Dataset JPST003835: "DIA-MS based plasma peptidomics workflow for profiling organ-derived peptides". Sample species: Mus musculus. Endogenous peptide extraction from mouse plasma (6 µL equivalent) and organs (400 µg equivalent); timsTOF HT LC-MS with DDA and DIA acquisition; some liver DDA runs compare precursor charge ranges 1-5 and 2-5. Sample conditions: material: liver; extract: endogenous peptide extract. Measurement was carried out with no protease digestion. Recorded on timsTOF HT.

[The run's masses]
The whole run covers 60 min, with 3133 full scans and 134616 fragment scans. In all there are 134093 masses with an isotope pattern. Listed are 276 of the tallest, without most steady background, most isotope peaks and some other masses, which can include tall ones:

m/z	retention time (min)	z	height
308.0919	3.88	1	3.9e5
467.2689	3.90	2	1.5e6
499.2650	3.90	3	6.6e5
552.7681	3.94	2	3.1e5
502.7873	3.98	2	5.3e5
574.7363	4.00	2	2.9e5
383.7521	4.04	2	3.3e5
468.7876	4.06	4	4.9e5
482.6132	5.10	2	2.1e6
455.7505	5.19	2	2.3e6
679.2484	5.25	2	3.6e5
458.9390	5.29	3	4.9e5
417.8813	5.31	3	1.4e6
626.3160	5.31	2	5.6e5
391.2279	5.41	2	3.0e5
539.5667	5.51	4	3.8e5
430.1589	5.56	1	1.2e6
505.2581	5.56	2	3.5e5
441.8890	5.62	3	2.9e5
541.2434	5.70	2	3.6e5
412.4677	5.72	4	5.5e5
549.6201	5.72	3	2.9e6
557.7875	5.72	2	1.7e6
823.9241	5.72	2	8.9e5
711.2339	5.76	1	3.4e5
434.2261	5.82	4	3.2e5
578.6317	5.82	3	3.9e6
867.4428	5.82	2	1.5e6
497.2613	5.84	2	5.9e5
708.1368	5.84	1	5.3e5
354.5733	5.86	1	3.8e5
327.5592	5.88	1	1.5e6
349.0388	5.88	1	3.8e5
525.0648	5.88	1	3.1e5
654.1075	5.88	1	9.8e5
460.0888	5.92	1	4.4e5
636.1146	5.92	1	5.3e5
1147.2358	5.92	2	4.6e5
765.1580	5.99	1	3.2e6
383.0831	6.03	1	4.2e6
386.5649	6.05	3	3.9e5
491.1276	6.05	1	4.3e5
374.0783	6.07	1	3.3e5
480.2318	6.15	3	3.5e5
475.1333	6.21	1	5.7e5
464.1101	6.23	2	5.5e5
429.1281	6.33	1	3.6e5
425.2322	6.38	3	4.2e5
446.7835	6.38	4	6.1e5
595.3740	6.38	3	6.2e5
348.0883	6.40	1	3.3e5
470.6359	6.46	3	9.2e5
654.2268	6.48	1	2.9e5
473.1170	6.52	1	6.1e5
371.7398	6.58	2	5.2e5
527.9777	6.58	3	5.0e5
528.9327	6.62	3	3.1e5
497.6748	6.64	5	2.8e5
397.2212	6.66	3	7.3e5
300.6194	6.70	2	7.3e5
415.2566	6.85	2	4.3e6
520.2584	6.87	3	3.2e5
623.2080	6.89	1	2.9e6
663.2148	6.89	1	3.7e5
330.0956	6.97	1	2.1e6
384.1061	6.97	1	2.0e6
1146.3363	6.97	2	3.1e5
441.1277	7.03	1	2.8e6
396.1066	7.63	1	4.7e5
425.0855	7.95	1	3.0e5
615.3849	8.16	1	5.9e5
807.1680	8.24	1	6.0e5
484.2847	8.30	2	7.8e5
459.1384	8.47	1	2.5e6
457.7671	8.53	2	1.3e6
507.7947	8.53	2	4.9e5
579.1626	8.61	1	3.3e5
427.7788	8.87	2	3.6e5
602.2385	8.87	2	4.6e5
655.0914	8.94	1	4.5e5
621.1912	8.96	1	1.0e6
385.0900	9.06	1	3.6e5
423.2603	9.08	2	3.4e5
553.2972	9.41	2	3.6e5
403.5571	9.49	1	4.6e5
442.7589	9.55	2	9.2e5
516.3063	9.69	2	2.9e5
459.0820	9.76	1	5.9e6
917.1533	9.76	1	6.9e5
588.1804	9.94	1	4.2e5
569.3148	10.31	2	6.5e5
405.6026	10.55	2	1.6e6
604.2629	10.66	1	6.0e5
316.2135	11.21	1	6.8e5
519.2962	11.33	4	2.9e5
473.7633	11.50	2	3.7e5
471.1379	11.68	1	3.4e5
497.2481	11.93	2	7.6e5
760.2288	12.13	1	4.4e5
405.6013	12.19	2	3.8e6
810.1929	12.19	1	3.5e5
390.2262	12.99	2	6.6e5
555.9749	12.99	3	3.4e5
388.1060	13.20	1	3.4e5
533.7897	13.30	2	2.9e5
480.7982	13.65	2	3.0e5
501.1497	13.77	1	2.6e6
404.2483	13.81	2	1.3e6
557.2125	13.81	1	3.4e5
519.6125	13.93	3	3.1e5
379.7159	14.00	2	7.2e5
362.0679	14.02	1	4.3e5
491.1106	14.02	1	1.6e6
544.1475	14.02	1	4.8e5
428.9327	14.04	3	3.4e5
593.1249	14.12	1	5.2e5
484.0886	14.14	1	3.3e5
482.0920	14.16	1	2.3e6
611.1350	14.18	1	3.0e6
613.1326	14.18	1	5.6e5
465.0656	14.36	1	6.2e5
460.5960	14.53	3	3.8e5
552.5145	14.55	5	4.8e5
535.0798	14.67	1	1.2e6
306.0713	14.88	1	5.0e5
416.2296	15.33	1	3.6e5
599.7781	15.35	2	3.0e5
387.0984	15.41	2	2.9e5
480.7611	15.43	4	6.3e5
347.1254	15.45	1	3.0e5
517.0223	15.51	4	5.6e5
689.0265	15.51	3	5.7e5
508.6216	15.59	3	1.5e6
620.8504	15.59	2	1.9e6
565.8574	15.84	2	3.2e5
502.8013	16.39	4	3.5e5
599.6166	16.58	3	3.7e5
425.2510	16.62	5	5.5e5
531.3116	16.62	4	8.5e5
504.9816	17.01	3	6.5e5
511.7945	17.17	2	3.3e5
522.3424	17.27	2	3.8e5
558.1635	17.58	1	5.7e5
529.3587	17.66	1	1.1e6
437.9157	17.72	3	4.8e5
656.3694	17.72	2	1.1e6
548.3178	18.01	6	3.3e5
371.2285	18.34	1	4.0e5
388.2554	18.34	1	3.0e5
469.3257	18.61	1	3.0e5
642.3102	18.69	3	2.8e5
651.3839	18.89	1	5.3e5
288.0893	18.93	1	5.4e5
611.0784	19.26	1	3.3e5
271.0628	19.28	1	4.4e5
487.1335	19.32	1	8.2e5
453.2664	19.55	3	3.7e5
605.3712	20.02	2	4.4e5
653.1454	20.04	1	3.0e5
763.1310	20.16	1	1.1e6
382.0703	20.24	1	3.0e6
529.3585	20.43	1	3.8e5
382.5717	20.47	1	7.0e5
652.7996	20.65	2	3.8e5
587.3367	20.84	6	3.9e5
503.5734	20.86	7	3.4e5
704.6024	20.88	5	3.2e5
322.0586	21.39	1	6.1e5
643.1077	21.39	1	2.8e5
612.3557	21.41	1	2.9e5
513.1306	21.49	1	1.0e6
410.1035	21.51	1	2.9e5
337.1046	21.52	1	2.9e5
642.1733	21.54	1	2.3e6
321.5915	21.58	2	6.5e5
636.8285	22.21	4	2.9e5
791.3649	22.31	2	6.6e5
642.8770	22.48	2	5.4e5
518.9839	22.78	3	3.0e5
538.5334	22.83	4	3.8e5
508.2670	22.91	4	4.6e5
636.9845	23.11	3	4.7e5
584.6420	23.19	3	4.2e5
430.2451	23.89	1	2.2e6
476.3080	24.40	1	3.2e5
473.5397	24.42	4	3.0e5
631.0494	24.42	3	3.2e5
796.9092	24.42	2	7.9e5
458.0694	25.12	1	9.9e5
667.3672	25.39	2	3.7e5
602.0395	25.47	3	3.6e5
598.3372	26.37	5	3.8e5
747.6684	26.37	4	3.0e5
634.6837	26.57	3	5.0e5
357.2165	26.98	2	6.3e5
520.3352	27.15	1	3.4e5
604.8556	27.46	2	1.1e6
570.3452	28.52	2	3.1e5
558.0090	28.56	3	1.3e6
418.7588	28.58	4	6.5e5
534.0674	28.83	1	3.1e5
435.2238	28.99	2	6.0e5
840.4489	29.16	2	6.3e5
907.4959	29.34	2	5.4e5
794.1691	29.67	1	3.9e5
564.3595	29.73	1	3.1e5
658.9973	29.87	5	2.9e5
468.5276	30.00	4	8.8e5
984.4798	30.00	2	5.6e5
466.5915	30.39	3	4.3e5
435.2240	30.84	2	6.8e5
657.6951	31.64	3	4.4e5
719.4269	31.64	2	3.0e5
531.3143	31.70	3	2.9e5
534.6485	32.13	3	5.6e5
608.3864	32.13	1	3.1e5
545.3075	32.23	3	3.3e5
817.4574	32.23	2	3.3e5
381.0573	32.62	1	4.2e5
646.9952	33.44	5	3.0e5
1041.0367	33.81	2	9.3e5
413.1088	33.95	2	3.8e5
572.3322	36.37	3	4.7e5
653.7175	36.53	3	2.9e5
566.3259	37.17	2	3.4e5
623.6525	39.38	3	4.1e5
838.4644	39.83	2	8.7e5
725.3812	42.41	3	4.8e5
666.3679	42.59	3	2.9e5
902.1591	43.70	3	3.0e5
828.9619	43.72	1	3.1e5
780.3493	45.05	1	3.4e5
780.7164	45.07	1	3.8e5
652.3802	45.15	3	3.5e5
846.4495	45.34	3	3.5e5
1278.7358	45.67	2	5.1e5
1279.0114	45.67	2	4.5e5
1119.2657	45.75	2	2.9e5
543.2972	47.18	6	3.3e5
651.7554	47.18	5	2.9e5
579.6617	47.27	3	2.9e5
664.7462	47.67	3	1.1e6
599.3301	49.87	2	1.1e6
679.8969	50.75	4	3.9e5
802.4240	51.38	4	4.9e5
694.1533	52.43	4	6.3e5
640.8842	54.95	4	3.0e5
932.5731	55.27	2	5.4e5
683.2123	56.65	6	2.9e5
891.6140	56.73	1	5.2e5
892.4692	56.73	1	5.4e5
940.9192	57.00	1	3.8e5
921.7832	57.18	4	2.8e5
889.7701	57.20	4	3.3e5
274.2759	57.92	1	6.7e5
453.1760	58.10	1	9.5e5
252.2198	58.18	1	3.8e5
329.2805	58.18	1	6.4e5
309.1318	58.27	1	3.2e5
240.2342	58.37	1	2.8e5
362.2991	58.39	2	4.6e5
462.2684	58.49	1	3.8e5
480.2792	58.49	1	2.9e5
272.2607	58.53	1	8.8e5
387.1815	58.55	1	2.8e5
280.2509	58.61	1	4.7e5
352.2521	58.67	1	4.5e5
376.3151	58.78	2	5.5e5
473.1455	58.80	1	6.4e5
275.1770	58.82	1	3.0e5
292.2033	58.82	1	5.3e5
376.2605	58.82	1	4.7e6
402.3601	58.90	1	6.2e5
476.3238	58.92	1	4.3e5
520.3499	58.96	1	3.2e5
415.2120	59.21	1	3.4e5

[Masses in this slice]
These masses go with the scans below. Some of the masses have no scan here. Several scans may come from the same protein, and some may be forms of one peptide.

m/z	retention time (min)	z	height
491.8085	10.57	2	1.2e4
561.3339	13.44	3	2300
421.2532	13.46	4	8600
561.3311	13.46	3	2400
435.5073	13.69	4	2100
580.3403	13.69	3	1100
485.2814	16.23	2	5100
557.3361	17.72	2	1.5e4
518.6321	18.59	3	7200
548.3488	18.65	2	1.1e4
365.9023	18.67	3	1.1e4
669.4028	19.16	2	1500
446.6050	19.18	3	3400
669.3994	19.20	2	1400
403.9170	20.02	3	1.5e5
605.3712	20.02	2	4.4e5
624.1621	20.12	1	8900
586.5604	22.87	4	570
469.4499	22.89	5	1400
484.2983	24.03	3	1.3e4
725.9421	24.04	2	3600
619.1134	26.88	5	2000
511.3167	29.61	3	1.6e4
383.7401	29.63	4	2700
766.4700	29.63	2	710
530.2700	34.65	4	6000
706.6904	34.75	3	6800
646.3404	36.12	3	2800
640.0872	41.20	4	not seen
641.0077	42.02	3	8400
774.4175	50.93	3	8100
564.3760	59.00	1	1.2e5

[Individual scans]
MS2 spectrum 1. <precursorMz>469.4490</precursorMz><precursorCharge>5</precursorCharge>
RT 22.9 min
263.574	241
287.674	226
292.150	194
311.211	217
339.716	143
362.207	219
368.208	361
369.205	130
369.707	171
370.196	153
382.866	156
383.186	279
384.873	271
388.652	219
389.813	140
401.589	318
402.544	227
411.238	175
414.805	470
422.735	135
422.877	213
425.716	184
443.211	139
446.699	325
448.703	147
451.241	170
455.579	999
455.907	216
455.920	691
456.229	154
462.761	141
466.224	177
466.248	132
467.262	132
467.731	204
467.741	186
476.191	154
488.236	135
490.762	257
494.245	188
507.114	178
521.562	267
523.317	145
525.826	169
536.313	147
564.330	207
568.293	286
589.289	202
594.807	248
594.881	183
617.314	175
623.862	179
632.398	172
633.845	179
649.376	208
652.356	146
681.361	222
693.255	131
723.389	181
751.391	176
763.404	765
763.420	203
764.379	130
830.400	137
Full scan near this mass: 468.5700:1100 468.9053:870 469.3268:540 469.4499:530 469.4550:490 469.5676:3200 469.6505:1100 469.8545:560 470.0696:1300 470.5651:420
Peptide call: TMRYKALDPRNPHNDRFVL
Certainty: fairly high
Other candidates: n/a
From: Transketolase (Tkt, P40142)
Annotated peaks: 649.376 is y5, 763.404 is y6 +N, 455.579 is y11³⁺, 652.356 is y16³⁺, 751.391 is b6

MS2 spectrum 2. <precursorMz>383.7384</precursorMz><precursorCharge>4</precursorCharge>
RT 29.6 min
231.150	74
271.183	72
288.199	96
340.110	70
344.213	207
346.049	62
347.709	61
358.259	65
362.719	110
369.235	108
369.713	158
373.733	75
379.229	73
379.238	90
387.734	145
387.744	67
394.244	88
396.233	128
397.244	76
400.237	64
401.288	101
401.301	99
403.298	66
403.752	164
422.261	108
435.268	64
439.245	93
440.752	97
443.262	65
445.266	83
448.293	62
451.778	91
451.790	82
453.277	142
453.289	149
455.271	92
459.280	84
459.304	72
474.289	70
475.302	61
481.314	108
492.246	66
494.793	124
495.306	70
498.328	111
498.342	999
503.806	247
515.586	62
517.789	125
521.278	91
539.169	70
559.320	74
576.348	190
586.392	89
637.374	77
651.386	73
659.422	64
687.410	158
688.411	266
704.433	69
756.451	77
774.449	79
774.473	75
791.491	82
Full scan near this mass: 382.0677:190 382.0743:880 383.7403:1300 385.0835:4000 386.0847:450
Peptide call: TVRTTKSFLPLLR
Certainty: high
Other candidates: n/a
From: D-beta-hydroxybutyrate dehydrogenase, mitochondrial (Bdh1, Q80XN0)
Annotated peaks: 288.199 is y2 +LR, 401.288 is y3 +L, 498.342 is y4 +P, 559.320 is b5, 687.410 is b6 +K, 344.213 is b6²⁺, 774.449 is b7 +S, 387.734 is b7²⁺, 453.277 is b12³⁺, 481.314 is y4-NH3, 756.451 is b7-H2O, 659.422 is a6, 379.238 is precursor-H2O⁴⁺

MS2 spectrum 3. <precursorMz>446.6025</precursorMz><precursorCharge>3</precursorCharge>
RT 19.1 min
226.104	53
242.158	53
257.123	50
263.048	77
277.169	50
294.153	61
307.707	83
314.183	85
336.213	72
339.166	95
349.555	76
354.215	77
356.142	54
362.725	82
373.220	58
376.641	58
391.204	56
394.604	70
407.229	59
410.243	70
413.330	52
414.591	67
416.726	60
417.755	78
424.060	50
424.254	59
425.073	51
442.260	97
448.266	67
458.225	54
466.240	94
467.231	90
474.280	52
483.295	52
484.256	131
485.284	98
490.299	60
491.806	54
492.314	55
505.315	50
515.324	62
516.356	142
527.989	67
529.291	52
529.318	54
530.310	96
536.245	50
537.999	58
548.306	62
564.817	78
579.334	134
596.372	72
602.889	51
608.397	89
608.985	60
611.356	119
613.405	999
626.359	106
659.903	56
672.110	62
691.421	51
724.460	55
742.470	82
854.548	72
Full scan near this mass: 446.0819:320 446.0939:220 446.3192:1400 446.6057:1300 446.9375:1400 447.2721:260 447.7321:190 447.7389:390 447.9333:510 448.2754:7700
Peptide call: QNLQLQPGKAKL
Certainty: fairly high
Other candidates: n/a
From: Sterol carrier protein 2 (Scp2, P32020)
Annotated peaks: 516.356 is y5, 613.405 is y6 +P, 854.548 is y8 +LQ, 491.806 is y9²⁺ +Q, 484.256 is b4, 596.372 is y6-NH3, 362.725 is y7-NH3²⁺, 483.295 is y9-NH3²⁺, 339.166 is b3-NH3, 466.240 is b4-H2O, 467.231 is b4-NH3, 579.334 is b5-H2O, 354.215 is internal PGKA

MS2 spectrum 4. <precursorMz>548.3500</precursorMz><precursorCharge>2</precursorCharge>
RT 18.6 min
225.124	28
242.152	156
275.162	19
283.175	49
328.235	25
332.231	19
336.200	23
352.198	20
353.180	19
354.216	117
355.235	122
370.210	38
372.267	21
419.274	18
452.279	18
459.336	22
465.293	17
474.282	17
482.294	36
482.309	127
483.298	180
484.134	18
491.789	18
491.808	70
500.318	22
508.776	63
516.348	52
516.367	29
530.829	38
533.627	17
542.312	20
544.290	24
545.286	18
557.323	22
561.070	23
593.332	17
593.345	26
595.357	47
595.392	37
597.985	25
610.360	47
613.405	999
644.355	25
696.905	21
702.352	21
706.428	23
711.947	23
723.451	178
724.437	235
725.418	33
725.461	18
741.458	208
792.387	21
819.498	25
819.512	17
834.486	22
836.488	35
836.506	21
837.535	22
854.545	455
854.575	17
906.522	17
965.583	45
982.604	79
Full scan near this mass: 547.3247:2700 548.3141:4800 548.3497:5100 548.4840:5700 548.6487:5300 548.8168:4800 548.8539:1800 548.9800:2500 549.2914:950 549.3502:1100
Relative to scan 3, the neutral mass is about 242.10 Da lighter. The peaks in common include that scan's y5, y6, y8 and y9²⁺. Moved by the same mass: that scan's b4 to 242.152 (b2 here).
Peptide call: LQLQPGKAKL
Certainty: high
Other candidates: n/a
From: Sterol carrier protein 2 (Scp2, P32020)
Annotated peaks: 459.336 is y4, 516.348 is y5 +G, 613.405 is y6 +P, 741.458 is y7 +Q, 854.545 is y8 +L, 982.604 is y9 +Q, 491.808 is y9²⁺, 242.152 is b2 +LQ, 355.235 is b3 +L, 483.298 is b4 +Q, 836.506 is b8, 724.437 is y7-NH3, 837.535 is y8-NH3, 965.583 is y9-NH3, 225.124 is b2-NH3, 474.282 is b9-NH3²⁺, 283.175 is internal PGK, 328.235 is internal KAK, 354.216 is internal PGKA, 370.210 is internal QLQ, 482.309 is internal PGKAK

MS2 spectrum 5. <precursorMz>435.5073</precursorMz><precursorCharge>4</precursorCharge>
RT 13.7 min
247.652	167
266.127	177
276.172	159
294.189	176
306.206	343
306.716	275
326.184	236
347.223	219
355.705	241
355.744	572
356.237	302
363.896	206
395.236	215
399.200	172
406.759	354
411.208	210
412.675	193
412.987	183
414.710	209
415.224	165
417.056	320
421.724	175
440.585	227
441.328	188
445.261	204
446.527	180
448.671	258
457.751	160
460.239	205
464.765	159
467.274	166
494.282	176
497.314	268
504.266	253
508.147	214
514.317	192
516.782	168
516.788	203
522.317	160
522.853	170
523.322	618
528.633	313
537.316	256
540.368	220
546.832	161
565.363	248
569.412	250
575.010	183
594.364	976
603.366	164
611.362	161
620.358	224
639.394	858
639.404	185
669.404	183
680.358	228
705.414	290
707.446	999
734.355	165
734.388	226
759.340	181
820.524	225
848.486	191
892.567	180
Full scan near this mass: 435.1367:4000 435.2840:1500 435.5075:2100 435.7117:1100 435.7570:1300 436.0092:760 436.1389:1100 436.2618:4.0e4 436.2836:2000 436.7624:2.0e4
Peptide call: GQAKHQPTAIIAKTFK
Certainty: fairly high
Other candidates: n/a
From: Transketolase (Tkt, P40142)
Annotated peaks: 395.236 is y3 +TFK, 523.322 is y4 +K, 594.364 is y5 +A, 707.446 is y6 +I, 820.524 is y7 +I, 363.896 is y10³⁺ +PTA, 460.239 is b9²⁺, 516.782 is b10²⁺ +I, 276.172 is y2-H2O, 504.266 is b5-H2O

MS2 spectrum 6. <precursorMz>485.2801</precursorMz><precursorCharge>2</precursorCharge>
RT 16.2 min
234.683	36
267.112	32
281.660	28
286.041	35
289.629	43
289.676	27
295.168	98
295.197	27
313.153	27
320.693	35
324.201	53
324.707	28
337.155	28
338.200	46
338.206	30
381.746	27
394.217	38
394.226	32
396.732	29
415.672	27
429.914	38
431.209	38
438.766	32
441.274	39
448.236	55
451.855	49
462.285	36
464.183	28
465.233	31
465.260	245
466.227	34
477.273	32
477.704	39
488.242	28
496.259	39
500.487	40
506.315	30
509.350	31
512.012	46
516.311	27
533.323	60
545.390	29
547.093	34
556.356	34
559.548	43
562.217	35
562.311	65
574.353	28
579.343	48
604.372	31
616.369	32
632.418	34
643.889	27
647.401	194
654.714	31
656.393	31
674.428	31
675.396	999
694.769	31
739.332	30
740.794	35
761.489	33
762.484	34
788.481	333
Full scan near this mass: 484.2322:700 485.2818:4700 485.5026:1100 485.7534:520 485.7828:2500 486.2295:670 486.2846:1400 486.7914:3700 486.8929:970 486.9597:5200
Peptide call: KGHAAPILY
Certainty: high
Other candidates: n/a
From: Transketolase (Tkt, P40142) (or a close relative)
Annotated peaks: 295.168 is y2 +LY, 394.217 is b4, 465.260 is b5 +A, 562.311 is b6 +P, 281.660 is b6²⁺, 675.396 is b7 +I, 338.200 is b7²⁺, 788.481 is b8 +L, 448.236 is b5-NH3, 647.401 is a7

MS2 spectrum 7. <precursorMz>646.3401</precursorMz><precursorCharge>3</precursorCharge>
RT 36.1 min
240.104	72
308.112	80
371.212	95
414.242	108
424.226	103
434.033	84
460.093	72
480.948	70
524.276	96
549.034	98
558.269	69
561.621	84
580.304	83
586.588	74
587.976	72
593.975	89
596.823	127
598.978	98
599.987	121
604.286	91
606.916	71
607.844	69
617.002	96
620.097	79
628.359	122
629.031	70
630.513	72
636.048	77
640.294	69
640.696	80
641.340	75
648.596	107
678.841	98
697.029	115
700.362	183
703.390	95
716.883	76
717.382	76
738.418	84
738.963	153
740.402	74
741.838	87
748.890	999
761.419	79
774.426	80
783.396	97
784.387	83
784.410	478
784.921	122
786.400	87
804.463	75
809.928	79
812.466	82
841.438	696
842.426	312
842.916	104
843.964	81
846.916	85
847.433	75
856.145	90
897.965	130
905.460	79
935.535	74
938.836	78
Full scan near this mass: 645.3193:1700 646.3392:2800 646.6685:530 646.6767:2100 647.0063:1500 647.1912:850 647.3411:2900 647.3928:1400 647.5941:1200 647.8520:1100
Peptide call: AALNAPIQRTDFGIFRM(ox)
Certainty: fairly high
Other candidates: n/a
From: Methylcrotonoyl-CoA carboxylase beta chain, mitochondrial (Mccc2, Q3ULD5)
Annotated peaks: 786.400 is y6, 700.362 is y11²⁺, 748.890 is y12²⁺ +P, 784.410 is y13²⁺ +A, 841.438 is y14²⁺ +N, 897.965 is y15²⁺ +L, 935.535 is b9, 424.226 is b5-NH3, 761.419 is b8-H2O, 641.340 is b12-NH3²⁺

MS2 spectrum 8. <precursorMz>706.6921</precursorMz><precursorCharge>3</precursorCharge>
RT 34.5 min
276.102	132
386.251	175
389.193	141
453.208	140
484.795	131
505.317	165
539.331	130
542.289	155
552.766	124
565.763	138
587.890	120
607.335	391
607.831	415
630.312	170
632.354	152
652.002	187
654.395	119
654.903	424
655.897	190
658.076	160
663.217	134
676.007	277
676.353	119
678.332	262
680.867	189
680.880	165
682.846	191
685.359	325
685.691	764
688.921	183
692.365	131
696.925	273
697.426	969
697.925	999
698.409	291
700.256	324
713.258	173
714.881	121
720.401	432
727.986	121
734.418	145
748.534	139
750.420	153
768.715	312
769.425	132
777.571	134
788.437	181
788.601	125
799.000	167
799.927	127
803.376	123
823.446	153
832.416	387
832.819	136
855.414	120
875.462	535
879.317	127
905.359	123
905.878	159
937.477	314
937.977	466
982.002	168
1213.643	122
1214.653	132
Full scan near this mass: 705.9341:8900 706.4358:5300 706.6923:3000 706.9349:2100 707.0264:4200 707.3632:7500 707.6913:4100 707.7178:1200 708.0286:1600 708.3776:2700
Peptide call: M(ox)QIMTHFPGAISDKIYIH
Certainty: fairly high
Other candidates: n/a
From: D-beta-hydroxybutyrate dehydrogenase, mitochondrial (Bdh1, Q80XN0)
Annotated peaks: 788.437 is y6, 875.462 is y7 +S, 1213.643 is y11, 607.335 is y11²⁺, 680.867 is y12²⁺ +F, 799.927 is y14²⁺ +TH, 276.102 is b2 +M(ox)Q, 389.193 is b3 +I, 453.208 is b7²⁺, 565.763 is b10²⁺ +PGA, 982.002 is b17²⁺, 685.359 is precursor-CH4SO³⁺, 607.831 is y11²⁺ 13C, 685.691 is precursor-CH4SO³⁺ 13C, 1214.653 is y11 13C

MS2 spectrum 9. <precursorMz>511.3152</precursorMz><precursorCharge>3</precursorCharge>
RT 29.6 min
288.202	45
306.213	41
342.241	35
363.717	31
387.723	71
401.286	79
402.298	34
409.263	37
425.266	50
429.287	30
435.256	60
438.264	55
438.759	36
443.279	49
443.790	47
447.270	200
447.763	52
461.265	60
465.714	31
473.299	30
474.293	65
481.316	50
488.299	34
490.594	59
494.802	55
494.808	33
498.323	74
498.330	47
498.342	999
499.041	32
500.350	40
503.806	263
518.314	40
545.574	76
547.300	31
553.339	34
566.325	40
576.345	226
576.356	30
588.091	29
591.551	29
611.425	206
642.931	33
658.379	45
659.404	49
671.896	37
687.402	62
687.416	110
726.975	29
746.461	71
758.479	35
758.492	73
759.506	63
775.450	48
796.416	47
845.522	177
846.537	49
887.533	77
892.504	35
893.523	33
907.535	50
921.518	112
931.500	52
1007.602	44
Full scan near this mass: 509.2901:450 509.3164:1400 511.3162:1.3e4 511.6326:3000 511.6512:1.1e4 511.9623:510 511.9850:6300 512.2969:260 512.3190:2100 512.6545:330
The same neutral mass as scan 2, in a different charge state and at about the same time. The peaks in common include scan 2's b6, y2, y3 and y4.
Peptide call: TVRTTKSFLPLLR
Certainty: high
Other candidates: n/a
From: D-beta-hydroxybutyrate dehydrogenase, mitochondrial (Bdh1, Q80XN0)
Annotated peaks: 288.202 is y2 +LR, 401.286 is y3 +L, 498.342 is y4 +P, 611.425 is y5 +L, 306.213 is y5²⁺, 758.492 is y6 +F, 845.522 is y7 +S, 687.416 is b6, 387.723 is b7²⁺ +S, 921.518 is b8 +F, 461.265 is b8²⁺, 566.325 is b10²⁺ +LP, 481.316 is y4-NH3, 893.523 is a8

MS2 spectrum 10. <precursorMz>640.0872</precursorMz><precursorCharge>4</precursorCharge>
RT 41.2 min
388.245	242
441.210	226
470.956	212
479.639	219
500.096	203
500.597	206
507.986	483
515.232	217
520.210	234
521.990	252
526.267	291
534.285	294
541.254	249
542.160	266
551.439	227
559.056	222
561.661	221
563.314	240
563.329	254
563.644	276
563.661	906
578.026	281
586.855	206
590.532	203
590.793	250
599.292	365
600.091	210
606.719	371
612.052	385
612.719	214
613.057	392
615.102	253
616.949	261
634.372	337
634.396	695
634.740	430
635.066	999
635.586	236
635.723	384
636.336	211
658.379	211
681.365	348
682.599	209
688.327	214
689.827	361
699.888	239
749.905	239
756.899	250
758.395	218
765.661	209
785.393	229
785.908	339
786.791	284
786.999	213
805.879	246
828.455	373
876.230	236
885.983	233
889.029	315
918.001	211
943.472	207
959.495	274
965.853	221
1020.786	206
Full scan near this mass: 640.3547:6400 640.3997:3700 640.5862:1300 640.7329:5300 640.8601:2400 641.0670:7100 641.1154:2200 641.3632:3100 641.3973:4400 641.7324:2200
Peptide call: WLRMQIMTHFPGAISDKIYIH
Certainty: low
Other candidates: n/a
From: D-beta-hydroxybutyrate dehydrogenase, mitochondrial (Bdh1, Q80XN0), if the peptide is right
Annotated peaks: 526.267 is y18⁴⁺, 828.455 is b6, 959.495 is b7 +M, 785.393 is b13²⁺, 590.793 is b9-NH3²⁺, 635.586 is precursor-H2O⁴⁺

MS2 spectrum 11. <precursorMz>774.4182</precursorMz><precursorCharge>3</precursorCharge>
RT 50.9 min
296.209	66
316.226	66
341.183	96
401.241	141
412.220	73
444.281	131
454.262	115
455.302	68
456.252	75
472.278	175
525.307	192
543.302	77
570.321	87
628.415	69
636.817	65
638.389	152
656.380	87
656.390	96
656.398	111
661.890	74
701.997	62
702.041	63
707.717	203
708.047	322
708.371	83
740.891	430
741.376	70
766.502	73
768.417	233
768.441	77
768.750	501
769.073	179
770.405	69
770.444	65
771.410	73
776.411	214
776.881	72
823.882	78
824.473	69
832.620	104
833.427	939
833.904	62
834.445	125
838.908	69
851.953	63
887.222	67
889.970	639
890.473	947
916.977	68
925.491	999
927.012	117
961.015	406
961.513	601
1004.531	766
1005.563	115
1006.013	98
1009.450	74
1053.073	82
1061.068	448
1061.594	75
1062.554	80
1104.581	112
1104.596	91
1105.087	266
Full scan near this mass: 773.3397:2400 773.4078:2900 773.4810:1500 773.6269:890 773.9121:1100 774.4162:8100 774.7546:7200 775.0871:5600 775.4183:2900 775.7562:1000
Peptide call: LSLSAALNAPIQRTDFGIFRM
Certainty: high
Other candidates: n/a
From: Methylcrotonoyl-CoA carboxylase beta chain, mitochondrial (Mccc2, Q3ULD5)
Annotated peaks: 770.405 is y6, 740.891 is y12²⁺, 776.411 is y13²⁺ +A, 833.427 is y14²⁺ +N, 889.970 is y15²⁺ +L, 925.491 is y16²⁺ +A, 961.015 is y17²⁺ +A, 1004.531 is y18²⁺ +S, 1061.068 is y19²⁺ +L, 707.717 is y19³⁺, 1104.581 is y20²⁺ +S, 401.241 is b4, 472.278 is b5 +A, 656.398 is b7 +AL, 770.444 is b8 +N, 916.977 is y16-NH3²⁺, 454.262 is b5-H2O, 525.307 is b6-H2O, 638.389 is b7-H2O, 444.281 is a5, 768.417 is precursor-H2O³⁺, 768.750 is precursor-NH3³⁺, 708.047 is y19³⁺ 13C, 890.473 is y15²⁺ 13C, 961.513 is y17²⁺ 13C, 1105.087 is y20²⁺ 13C

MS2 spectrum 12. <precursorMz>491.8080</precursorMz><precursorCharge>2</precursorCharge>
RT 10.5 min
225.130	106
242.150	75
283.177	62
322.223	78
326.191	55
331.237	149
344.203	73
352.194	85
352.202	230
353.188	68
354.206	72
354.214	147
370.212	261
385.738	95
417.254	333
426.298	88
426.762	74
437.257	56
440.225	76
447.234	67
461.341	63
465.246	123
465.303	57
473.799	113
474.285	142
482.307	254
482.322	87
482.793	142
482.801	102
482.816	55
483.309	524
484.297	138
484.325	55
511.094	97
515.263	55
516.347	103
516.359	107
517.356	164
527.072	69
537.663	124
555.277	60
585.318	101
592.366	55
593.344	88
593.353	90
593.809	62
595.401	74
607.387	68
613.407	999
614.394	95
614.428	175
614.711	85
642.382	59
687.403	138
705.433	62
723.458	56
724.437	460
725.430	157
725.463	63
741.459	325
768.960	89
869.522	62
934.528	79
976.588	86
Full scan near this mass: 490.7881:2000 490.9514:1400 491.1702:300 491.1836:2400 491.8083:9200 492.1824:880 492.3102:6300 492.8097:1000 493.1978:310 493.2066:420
Against scan 4, this peptide measures about 113.08 Da lighter. Shared peaks include that scan's y5, y6 and y7. Shifted by that mass: that scan's b3 to 242.150 (b2 here), b4 to 370.212 (b3 here).
Peptide call: QLQPGKAKL
Certainty: high
Other candidates: n/a
From: Sterol carrier protein 2 (Scp2, P32020)
Annotated peaks: 331.237 is y3 +AKL, 516.347 is y5 +GK, 613.407 is y6 +P, 741.459 is y7 +Q, 242.150 is b2 +QL, 370.212 is b3 +Q, 724.437 is y7-NH3, 352.202 is b3-H2O, 353.188 is b3-NH3, 417.254 is b8-H2O²⁺, 482.801 is precursor-H2O²⁺, 283.177 is internal PGK, 354.214 is internal PGKA, 482.307 is internal PGKAK

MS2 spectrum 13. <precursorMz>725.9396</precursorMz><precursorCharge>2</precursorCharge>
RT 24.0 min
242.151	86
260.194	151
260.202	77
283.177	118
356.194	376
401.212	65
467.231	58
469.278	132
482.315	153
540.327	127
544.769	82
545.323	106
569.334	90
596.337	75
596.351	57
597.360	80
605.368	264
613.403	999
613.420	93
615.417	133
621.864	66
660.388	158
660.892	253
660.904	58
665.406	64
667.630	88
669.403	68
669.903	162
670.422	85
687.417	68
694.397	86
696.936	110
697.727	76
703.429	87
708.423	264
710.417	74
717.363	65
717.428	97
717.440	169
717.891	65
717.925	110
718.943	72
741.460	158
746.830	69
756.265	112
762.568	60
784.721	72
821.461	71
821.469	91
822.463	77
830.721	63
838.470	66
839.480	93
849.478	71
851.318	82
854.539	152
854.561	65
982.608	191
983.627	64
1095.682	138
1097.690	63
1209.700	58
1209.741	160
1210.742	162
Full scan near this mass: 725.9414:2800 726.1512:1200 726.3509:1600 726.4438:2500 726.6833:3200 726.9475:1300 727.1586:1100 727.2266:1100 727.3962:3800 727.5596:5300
Relative to scan 4, the neutral mass is about 355.18 Da heavier. The peaks in common include scan 4's b2, y6, y7, y8 and y9. Moved by the same mass, divided by the ion's charge: that scan's b3 to 710.417 (b6 here), b4 to 838.470 (b7 here), y9²⁺ to 669.403 (y12²⁺ here).
Peptide call: LQNLQLQPGKAKL
Certainty: high
Other candidates: n/a
From: Sterol carrier protein 2 (Scp2, P32020)
Annotated peaks: 260.194 is y2 +KL, 613.403 is y6, 741.460 is y7 +Q, 854.539 is y8 +L, 982.608 is y9 +Q, 1095.682 is y10 +L, 1209.741 is y11 +N, 605.368 is y11²⁺, 669.403 is y12²⁺ +Q, 242.151 is b2 +LQ, 356.194 is b3 +N, 469.278 is b4 +L, 710.417 is b6 +QL, 838.470 is b7 +Q, 596.351 is b11²⁺, 660.388 is b12²⁺ +K, 660.892 is y12-NH3²⁺, 821.461 is b7-NH3, 717.428 is precursor-NH3²⁺, 283.177 is internal PGK, 717.925 is precursor-NH3²⁺ 13C, 1210.742 is y11 13C

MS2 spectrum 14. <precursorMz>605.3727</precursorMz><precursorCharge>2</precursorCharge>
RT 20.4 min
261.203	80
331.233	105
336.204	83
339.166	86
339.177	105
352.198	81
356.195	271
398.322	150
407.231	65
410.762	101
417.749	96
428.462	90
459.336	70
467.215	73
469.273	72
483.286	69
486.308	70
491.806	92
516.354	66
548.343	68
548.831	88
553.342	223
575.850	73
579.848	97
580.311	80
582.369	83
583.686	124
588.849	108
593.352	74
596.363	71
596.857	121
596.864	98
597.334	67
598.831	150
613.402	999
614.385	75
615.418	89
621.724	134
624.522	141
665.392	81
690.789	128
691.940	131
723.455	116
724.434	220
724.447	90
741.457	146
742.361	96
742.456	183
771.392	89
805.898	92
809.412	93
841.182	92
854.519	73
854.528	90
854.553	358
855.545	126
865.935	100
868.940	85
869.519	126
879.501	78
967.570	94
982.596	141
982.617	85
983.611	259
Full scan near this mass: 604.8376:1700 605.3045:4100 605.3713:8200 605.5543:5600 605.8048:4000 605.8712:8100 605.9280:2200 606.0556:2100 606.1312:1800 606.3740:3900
Relative to scan 4, this peptide measures about 114.05 Da heavier. Shared peaks include that scan's y4, y5, y6, y7, y8, y9 and y9²⁺. Shifted by that mass: scan 4's b2 to 356.195 (b3 here), b3 to 469.273 (b4 here), b4 to 597.334 (b5 here).
Peptide call: NLQLQPGKAKL
Certainty: high
Other candidates: n/a
From: Sterol carrier protein 2 (Scp2, P32020)
Annotated peaks: 331.233 is y3 +AKL, 459.336 is y4 +K, 516.354 is y5 +G, 613.402 is y6 +P, 741.457 is y7 +Q, 854.553 is y8 +L, 982.596 is y9 +Q, 491.806 is y9²⁺, 548.343 is y10²⁺ +L, 356.195 is b3 +NLQ, 469.273 is b4 +L, 597.334 is b5 +Q, 879.501 is b8 +PGK, 724.434 is y7-NH3, 483.286 is y9-NH3²⁺, 339.166 is b3-NH3, 580.311 is b5-NH3, 596.363 is precursor-H2O²⁺, 596.857 is precursor-NH3²⁺, 596.864 is precursor-H2O²⁺ 13C

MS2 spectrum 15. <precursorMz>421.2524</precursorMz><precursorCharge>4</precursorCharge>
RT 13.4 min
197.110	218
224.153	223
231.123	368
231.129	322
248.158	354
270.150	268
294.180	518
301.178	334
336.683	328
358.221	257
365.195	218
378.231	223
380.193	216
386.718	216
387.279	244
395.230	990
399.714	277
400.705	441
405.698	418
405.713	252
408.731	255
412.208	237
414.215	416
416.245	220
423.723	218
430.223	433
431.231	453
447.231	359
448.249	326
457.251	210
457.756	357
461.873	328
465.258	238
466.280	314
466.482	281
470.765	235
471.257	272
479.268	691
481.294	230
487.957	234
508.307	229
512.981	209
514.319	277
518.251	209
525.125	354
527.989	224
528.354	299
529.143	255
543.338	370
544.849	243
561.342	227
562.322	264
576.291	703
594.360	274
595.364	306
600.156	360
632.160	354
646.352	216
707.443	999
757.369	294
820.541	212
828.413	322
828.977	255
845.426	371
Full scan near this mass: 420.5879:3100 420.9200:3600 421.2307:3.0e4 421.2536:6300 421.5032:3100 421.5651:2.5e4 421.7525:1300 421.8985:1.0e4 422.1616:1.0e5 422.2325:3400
Relative to scan 5, the neutral mass is about 57.02 Da lighter. The peaks in common include scan 5's y3, y5, y6 and y7.
Peptide call: QAKHQPTAIIAKTFK
Certainty: fairly high
Other candidates: n/a
From: Transketolase (Tkt, P40142)
Annotated peaks: 294.180 is y2 +FK, 395.230 is y3 +T, 594.360 is y5 +AK, 707.443 is y6 +I, 820.541 is y7 +I, 465.258 is b4, 576.291 is b5-NH3, 336.683 is b6-H2O²⁺, 845.426 is b8-NH3, 479.268 is b9-H2O²⁺

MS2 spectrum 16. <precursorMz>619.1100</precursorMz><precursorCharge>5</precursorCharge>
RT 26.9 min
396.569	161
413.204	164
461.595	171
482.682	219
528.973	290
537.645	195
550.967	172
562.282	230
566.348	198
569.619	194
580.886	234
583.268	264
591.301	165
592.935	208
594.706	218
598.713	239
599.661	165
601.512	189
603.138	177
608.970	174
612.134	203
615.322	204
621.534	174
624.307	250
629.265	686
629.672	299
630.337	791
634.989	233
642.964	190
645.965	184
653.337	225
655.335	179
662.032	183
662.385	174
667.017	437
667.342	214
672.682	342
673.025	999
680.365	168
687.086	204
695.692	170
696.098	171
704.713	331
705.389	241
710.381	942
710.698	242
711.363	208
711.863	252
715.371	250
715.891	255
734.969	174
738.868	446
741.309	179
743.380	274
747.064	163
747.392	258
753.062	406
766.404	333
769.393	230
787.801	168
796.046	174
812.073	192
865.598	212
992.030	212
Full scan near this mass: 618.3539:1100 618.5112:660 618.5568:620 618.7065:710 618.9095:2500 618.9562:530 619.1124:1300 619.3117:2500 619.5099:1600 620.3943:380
Peptide call: unidentified

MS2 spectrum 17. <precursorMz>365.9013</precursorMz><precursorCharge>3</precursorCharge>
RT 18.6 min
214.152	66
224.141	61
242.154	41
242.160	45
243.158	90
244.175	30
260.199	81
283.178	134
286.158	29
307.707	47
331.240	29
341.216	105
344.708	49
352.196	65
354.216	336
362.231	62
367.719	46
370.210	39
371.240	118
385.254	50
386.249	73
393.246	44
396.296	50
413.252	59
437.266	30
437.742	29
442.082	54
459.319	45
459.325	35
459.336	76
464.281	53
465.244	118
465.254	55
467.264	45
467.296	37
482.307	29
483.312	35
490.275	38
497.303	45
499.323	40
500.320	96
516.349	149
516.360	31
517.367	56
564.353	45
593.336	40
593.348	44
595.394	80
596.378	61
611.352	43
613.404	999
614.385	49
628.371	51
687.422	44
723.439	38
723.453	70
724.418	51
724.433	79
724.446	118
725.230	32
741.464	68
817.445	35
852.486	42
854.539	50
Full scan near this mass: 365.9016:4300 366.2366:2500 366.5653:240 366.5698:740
Same neutral mass as scan 4, at another charge and at about the same time. The peaks in common include that scan's b2, y4, y5, y6, y7 and y8.
Peptide call: LQLQPGKAKL
Certainty: high
Other candidates: n/a
From: Sterol carrier protein 2 (Scp2, P32020)
Annotated peaks: 260.199 is y2 +KL, 331.240 is y3 +A, 459.325 is y4 +K, 516.349 is y5 +G, 613.404 is y6 +P, 741.464 is y7 +Q, 371.240 is y7²⁺, 854.539 is y8 +L, 242.154 is b2 +LQ, 499.323 is y5-NH3, 596.378 is y6-NH3, 724.433 is y7-NH3, 224.141 is b2-H2O, 214.152 is a2, 283.178 is internal PGK, 354.216 is internal PGKA, 370.210 is internal QLQ, 385.254 is internal GKAK, 467.264 is internal QLQP, 482.307 is internal PGKAK

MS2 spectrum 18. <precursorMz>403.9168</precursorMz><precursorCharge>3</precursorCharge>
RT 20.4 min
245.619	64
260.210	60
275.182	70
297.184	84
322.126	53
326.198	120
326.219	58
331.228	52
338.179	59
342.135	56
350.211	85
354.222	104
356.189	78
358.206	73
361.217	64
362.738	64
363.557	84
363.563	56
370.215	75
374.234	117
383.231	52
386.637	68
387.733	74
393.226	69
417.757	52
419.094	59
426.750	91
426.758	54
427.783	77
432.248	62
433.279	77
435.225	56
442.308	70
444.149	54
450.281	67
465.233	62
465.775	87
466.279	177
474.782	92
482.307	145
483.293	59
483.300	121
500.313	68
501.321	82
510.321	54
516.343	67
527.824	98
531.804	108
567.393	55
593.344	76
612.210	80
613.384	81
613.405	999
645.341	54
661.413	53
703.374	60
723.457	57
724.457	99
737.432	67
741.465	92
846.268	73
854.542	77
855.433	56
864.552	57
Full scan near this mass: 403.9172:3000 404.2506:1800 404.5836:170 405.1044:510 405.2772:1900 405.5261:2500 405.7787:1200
Same neutral mass as scan 14, in a different charge state and at about the same time. The peaks in common include scan 14's b3, y3, y5, y6, y7 and y8.
Peptide call: NLQLQPGKAKL
Certainty: high
Other candidates: n/a
From: Sterol carrier protein 2 (Scp2, P32020)
Annotated peaks: 331.228 is y3 +AKL, 516.343 is y5 +GK, 613.405 is y6 +P, 741.465 is y7 +Q, 854.542 is y8 +L, 427.783 is y8²⁺, 356.189 is b3 +NLQ, 442.308 is y4-NH3, 483.293 is y9-NH3²⁺, 338.179 is b3-H2O, 482.307 is internal PGKAK

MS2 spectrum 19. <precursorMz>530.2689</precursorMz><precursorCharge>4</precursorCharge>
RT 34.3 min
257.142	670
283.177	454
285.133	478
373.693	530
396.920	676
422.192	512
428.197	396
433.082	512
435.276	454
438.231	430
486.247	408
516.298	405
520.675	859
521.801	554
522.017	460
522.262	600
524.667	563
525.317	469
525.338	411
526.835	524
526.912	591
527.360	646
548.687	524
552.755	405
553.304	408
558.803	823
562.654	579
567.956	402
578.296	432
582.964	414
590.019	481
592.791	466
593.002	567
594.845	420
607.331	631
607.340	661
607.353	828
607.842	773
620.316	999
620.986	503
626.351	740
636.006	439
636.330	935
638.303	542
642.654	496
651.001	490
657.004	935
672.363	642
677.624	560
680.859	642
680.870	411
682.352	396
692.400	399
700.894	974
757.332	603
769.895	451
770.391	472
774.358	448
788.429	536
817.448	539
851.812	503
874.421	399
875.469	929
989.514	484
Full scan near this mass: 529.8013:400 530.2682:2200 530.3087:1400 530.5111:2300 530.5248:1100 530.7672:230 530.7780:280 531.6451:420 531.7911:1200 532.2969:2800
The same neutral mass as scan 8, in a different charge state and at about the same time. Recurring here: that scan's y6, y7, y11²⁺ and y12²⁺.
Peptide call: M(ox)QIMTHFPGAISDKIYIH
Certainty: low
Other candidates: MQIM(ox)THFPGAISDKIYIH (very low)
These differ only in where the modification sits.
From: D-beta-hydroxybutyrate dehydrogenase, mitochondrial (Bdh1, Q80XN0)
Annotated peaks under the best match: 788.429 is y6, 875.469 is y7 +S, 438.231 is y7²⁺, 558.803 is y10²⁺ +GAI, 607.331 is y11²⁺ +P, 680.870 is y12²⁺ +F, 672.363 is y12-NH3²⁺

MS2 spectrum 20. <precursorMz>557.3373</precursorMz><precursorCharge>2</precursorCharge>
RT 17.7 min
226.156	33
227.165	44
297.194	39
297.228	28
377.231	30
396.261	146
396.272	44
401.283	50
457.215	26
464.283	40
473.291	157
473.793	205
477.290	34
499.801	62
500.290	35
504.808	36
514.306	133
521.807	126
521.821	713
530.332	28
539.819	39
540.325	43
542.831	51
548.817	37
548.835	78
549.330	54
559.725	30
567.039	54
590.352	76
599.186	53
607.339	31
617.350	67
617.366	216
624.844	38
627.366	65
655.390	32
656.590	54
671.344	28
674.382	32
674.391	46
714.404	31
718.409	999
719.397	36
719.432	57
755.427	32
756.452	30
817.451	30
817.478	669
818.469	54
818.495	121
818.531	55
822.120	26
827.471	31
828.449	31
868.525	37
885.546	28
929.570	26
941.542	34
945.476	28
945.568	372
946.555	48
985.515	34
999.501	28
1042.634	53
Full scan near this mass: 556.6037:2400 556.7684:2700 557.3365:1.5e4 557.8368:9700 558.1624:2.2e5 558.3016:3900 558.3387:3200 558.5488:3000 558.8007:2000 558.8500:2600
Peptide call: APKVTSELLR
Certainty: high
Other candidates: n/a
From: Xaa-Pro aminopeptidase 1 (Xpnpep1, Q6P1B1)
Annotated peaks: 401.283 is y3 +LLR, 530.332 is y4 +E, 617.366 is y5 +S, 718.409 is y6 +T, 817.478 is y7 +V, 945.568 is y8 +K, 473.291 is y8²⁺, 1042.634 is y9 +P, 521.821 is y9²⁺, 297.194 is b3 +APK, 396.261 is b4 +V, 464.283 is y8-H2O²⁺, 548.817 is precursor-NH3²⁺, 226.156 is internal PK

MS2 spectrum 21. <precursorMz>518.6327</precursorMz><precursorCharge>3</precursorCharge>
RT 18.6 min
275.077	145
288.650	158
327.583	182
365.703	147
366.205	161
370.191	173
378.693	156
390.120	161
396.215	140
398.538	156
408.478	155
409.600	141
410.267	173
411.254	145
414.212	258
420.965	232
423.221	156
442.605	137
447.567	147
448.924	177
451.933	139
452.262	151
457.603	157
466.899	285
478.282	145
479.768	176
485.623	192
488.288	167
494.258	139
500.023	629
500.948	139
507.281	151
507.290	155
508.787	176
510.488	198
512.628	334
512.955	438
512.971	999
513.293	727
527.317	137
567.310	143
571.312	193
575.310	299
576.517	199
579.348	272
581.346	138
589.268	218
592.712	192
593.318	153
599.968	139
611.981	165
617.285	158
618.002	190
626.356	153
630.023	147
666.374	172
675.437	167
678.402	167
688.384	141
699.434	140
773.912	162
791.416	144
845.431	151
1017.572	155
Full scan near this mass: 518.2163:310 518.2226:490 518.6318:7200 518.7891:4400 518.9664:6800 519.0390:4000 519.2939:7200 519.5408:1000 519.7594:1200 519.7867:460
Peptide call: QAKHQPTAIIAKTF
Certainty: low
Other candidates: n/a
From: Transketolase (Tkt, P40142), if the peptide is right
Annotated peaks: 579.348 is y5, 593.318 is b5, 791.416 is b7 +PT, 396.215 is b7²⁺, 575.310 is b5-H2O, 288.650 is b5-NH3²⁺, 845.431 is b8-NH3, 423.221 is b8-NH3²⁺, 479.768 is b9-NH3²⁺, 512.628 is precursor-H2O³⁺, 512.955 is precursor-NH3³⁺, 513.293 is precursor-NH3³⁺ 13C

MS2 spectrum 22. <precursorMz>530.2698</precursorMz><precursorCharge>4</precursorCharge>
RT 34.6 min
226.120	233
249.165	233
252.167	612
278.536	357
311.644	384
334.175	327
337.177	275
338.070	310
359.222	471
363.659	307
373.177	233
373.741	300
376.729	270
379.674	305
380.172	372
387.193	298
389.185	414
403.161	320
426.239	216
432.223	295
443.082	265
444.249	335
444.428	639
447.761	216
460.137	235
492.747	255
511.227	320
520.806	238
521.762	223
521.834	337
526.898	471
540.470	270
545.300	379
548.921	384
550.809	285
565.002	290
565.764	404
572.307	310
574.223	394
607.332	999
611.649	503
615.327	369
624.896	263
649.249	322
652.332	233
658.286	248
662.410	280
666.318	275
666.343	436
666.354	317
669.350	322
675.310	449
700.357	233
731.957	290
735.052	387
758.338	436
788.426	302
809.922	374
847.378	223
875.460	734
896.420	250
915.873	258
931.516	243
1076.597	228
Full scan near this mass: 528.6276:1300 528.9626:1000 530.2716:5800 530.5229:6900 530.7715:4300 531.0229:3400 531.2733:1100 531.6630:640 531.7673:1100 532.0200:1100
The same neutral mass as scan 8, at another charge and at about the same time. Shared peaks include scan 8's b3, b10²⁺, y6, y7 and y11²⁺.
Peptide call: M(ox)QIMTHFPGAISDKIYIH
Certainty: fairly high
Other candidates: n/a
From: D-beta-hydroxybutyrate dehydrogenase, mitochondrial (Bdh1, Q80XN0)
Annotated peaks: 432.223 is y3 +YIH, 545.300 is y4 +I, 788.426 is y6 +DK, 875.460 is y7 +S, 607.332 is y11²⁺, 389.185 is b3 +M(ox)QI, 758.338 is b6 +MTH, 379.674 is b6²⁺, 565.764 is b10²⁺

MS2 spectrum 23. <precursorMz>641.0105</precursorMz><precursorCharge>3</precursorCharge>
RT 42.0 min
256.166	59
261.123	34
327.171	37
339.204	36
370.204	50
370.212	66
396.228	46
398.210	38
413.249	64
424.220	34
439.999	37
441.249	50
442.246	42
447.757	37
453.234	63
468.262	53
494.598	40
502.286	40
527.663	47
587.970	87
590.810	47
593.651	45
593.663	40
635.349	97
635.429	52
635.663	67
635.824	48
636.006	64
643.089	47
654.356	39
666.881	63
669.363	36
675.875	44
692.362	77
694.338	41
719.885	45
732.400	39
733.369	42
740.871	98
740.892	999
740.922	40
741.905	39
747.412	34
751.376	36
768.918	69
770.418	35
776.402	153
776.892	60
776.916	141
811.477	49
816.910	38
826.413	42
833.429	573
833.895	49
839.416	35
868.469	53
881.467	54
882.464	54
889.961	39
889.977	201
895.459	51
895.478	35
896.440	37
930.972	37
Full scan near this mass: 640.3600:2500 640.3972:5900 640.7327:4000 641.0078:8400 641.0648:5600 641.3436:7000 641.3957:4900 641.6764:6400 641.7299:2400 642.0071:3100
Compared with scan 7, this peptide measures about 15.99 Da lighter. Shifted by that mass, divided by the ion's charge: scan 7's y11²⁺ to 692.362, y12²⁺ to 740.892, y13²⁺ to 776.402, y14²⁺ to 833.429, y15²⁺ to 889.977.
Peptide call: AALNAPIQRTDFGIFRM
Certainty: fairly high
Other candidates: n/a
From: Methylcrotonoyl-CoA carboxylase beta chain, mitochondrial (Mccc2, Q3ULD5)
Annotated peaks: 453.234 is y3 +FRM, 635.824 is y10²⁺, 692.362 is y11²⁺ +I, 740.892 is y12²⁺ +P, 776.402 is y13²⁺ +A, 833.429 is y14²⁺ +N, 889.977 is y15²⁺ +L, 593.651 is y15³⁺, 256.166 is b3 +AAL, 370.212 is b4 +N, 441.249 is b5 +A, 881.467 is y15-NH3²⁺, 424.220 is b5-NH3, 669.363 is b13-H2O²⁺, 339.204 is internal PIQ, 396.228 is internal LNAP

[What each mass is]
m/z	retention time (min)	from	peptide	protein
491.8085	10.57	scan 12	QLQPGKAKL	Scp2
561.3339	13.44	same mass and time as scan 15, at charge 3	QAKHQPTAIIAKTFK	Tkt
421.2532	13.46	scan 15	QAKHQPTAIIAKTFK	Tkt
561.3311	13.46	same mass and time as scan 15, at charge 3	QAKHQPTAIIAKTFK	Tkt
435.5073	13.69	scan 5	GQAKHQPTAIIAKTFK	Tkt
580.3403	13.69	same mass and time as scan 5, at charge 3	GQAKHQPTAIIAKTFK	Tkt
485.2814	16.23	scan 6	KGHAAPILY	Tkt (or a close relative)
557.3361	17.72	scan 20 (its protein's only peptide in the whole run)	APKVTSELLR	Xpnpep1 (rests on one peptide)
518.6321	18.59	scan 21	QAKHQPTAIIAKTF (uncertain)	Tkt, if the peptide is right
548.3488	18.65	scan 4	LQLQPGKAKL	Scp2
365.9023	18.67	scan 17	LQLQPGKAKL	Scp2
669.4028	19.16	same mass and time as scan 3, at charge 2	QNLQLQPGKAKL	Scp2
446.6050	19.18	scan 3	QNLQLQPGKAKL	Scp2
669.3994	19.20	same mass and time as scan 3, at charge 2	QNLQLQPGKAKL	Scp2
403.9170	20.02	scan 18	NLQLQPGKAKL	Scp2
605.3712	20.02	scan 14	NLQLQPGKAKL	Scp2
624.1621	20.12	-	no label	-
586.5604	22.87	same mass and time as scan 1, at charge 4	TMRYKALDPRNPHNDRFVL	Tkt
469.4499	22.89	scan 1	TMRYKALDPRNPHNDRFVL	Tkt
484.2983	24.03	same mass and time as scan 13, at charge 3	LQNLQLQPGKAKL	Scp2
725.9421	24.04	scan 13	LQNLQLQPGKAKL	Scp2
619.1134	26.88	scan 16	no label	-
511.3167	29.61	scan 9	TVRTTKSFLPLLR	Bdh1
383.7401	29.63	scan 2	TVRTTKSFLPLLR	Bdh1
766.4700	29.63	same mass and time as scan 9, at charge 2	TVRTTKSFLPLLR	Bdh1
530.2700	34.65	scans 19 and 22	M(ox)QIMTHFPGAISDKIYIH	Bdh1
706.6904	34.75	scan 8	M(ox)QIMTHFPGAISDKIYIH	Bdh1
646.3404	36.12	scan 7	AALNAPIQRTDFGIFRM(ox)	Mccc2
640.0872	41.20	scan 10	WLRMQIMTHFPGAISDKIYIH (uncertain)	Bdh1, if the peptide is right
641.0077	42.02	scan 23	AALNAPIQRTDFGIFRM	Mccc2
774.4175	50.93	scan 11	LSLSAALNAPIQRTDFGIFRM	Mccc2
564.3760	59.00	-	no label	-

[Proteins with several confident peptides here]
- Scans 1, 5, 6 and 15: 4 peptides of Transketolase (Tkt, P40142). These scans cover residues 55-73, 75-83 and 229-244 of its 623 residues. 1 of the peptides could also come from a close relative. Scan 21 may belong here too.
- Scans 2, 8, 9, 19 and 22: 2 peptides of D-beta-hydroxybutyrate dehydrogenase, mitochondrial (Bdh1, Q80XN0). These scans cover residues 172-184 and 326-343 of its 343 residues. Scan 10 may belong here too.
- Scans 3, 4, 12, 13, 14, 17 and 18: 5 peptides of Sterol carrier protein 2 (Scp2, P32020). These scans cover residues 535-547 of its 547 residues.
- Scans 7, 11 and 23: 2 peptides of Methylcrotonoyl-CoA carboxylase beta chain, mitochondrial (Mccc2, Q3ULD5). These scans cover residues 543-563 of its 563 residues.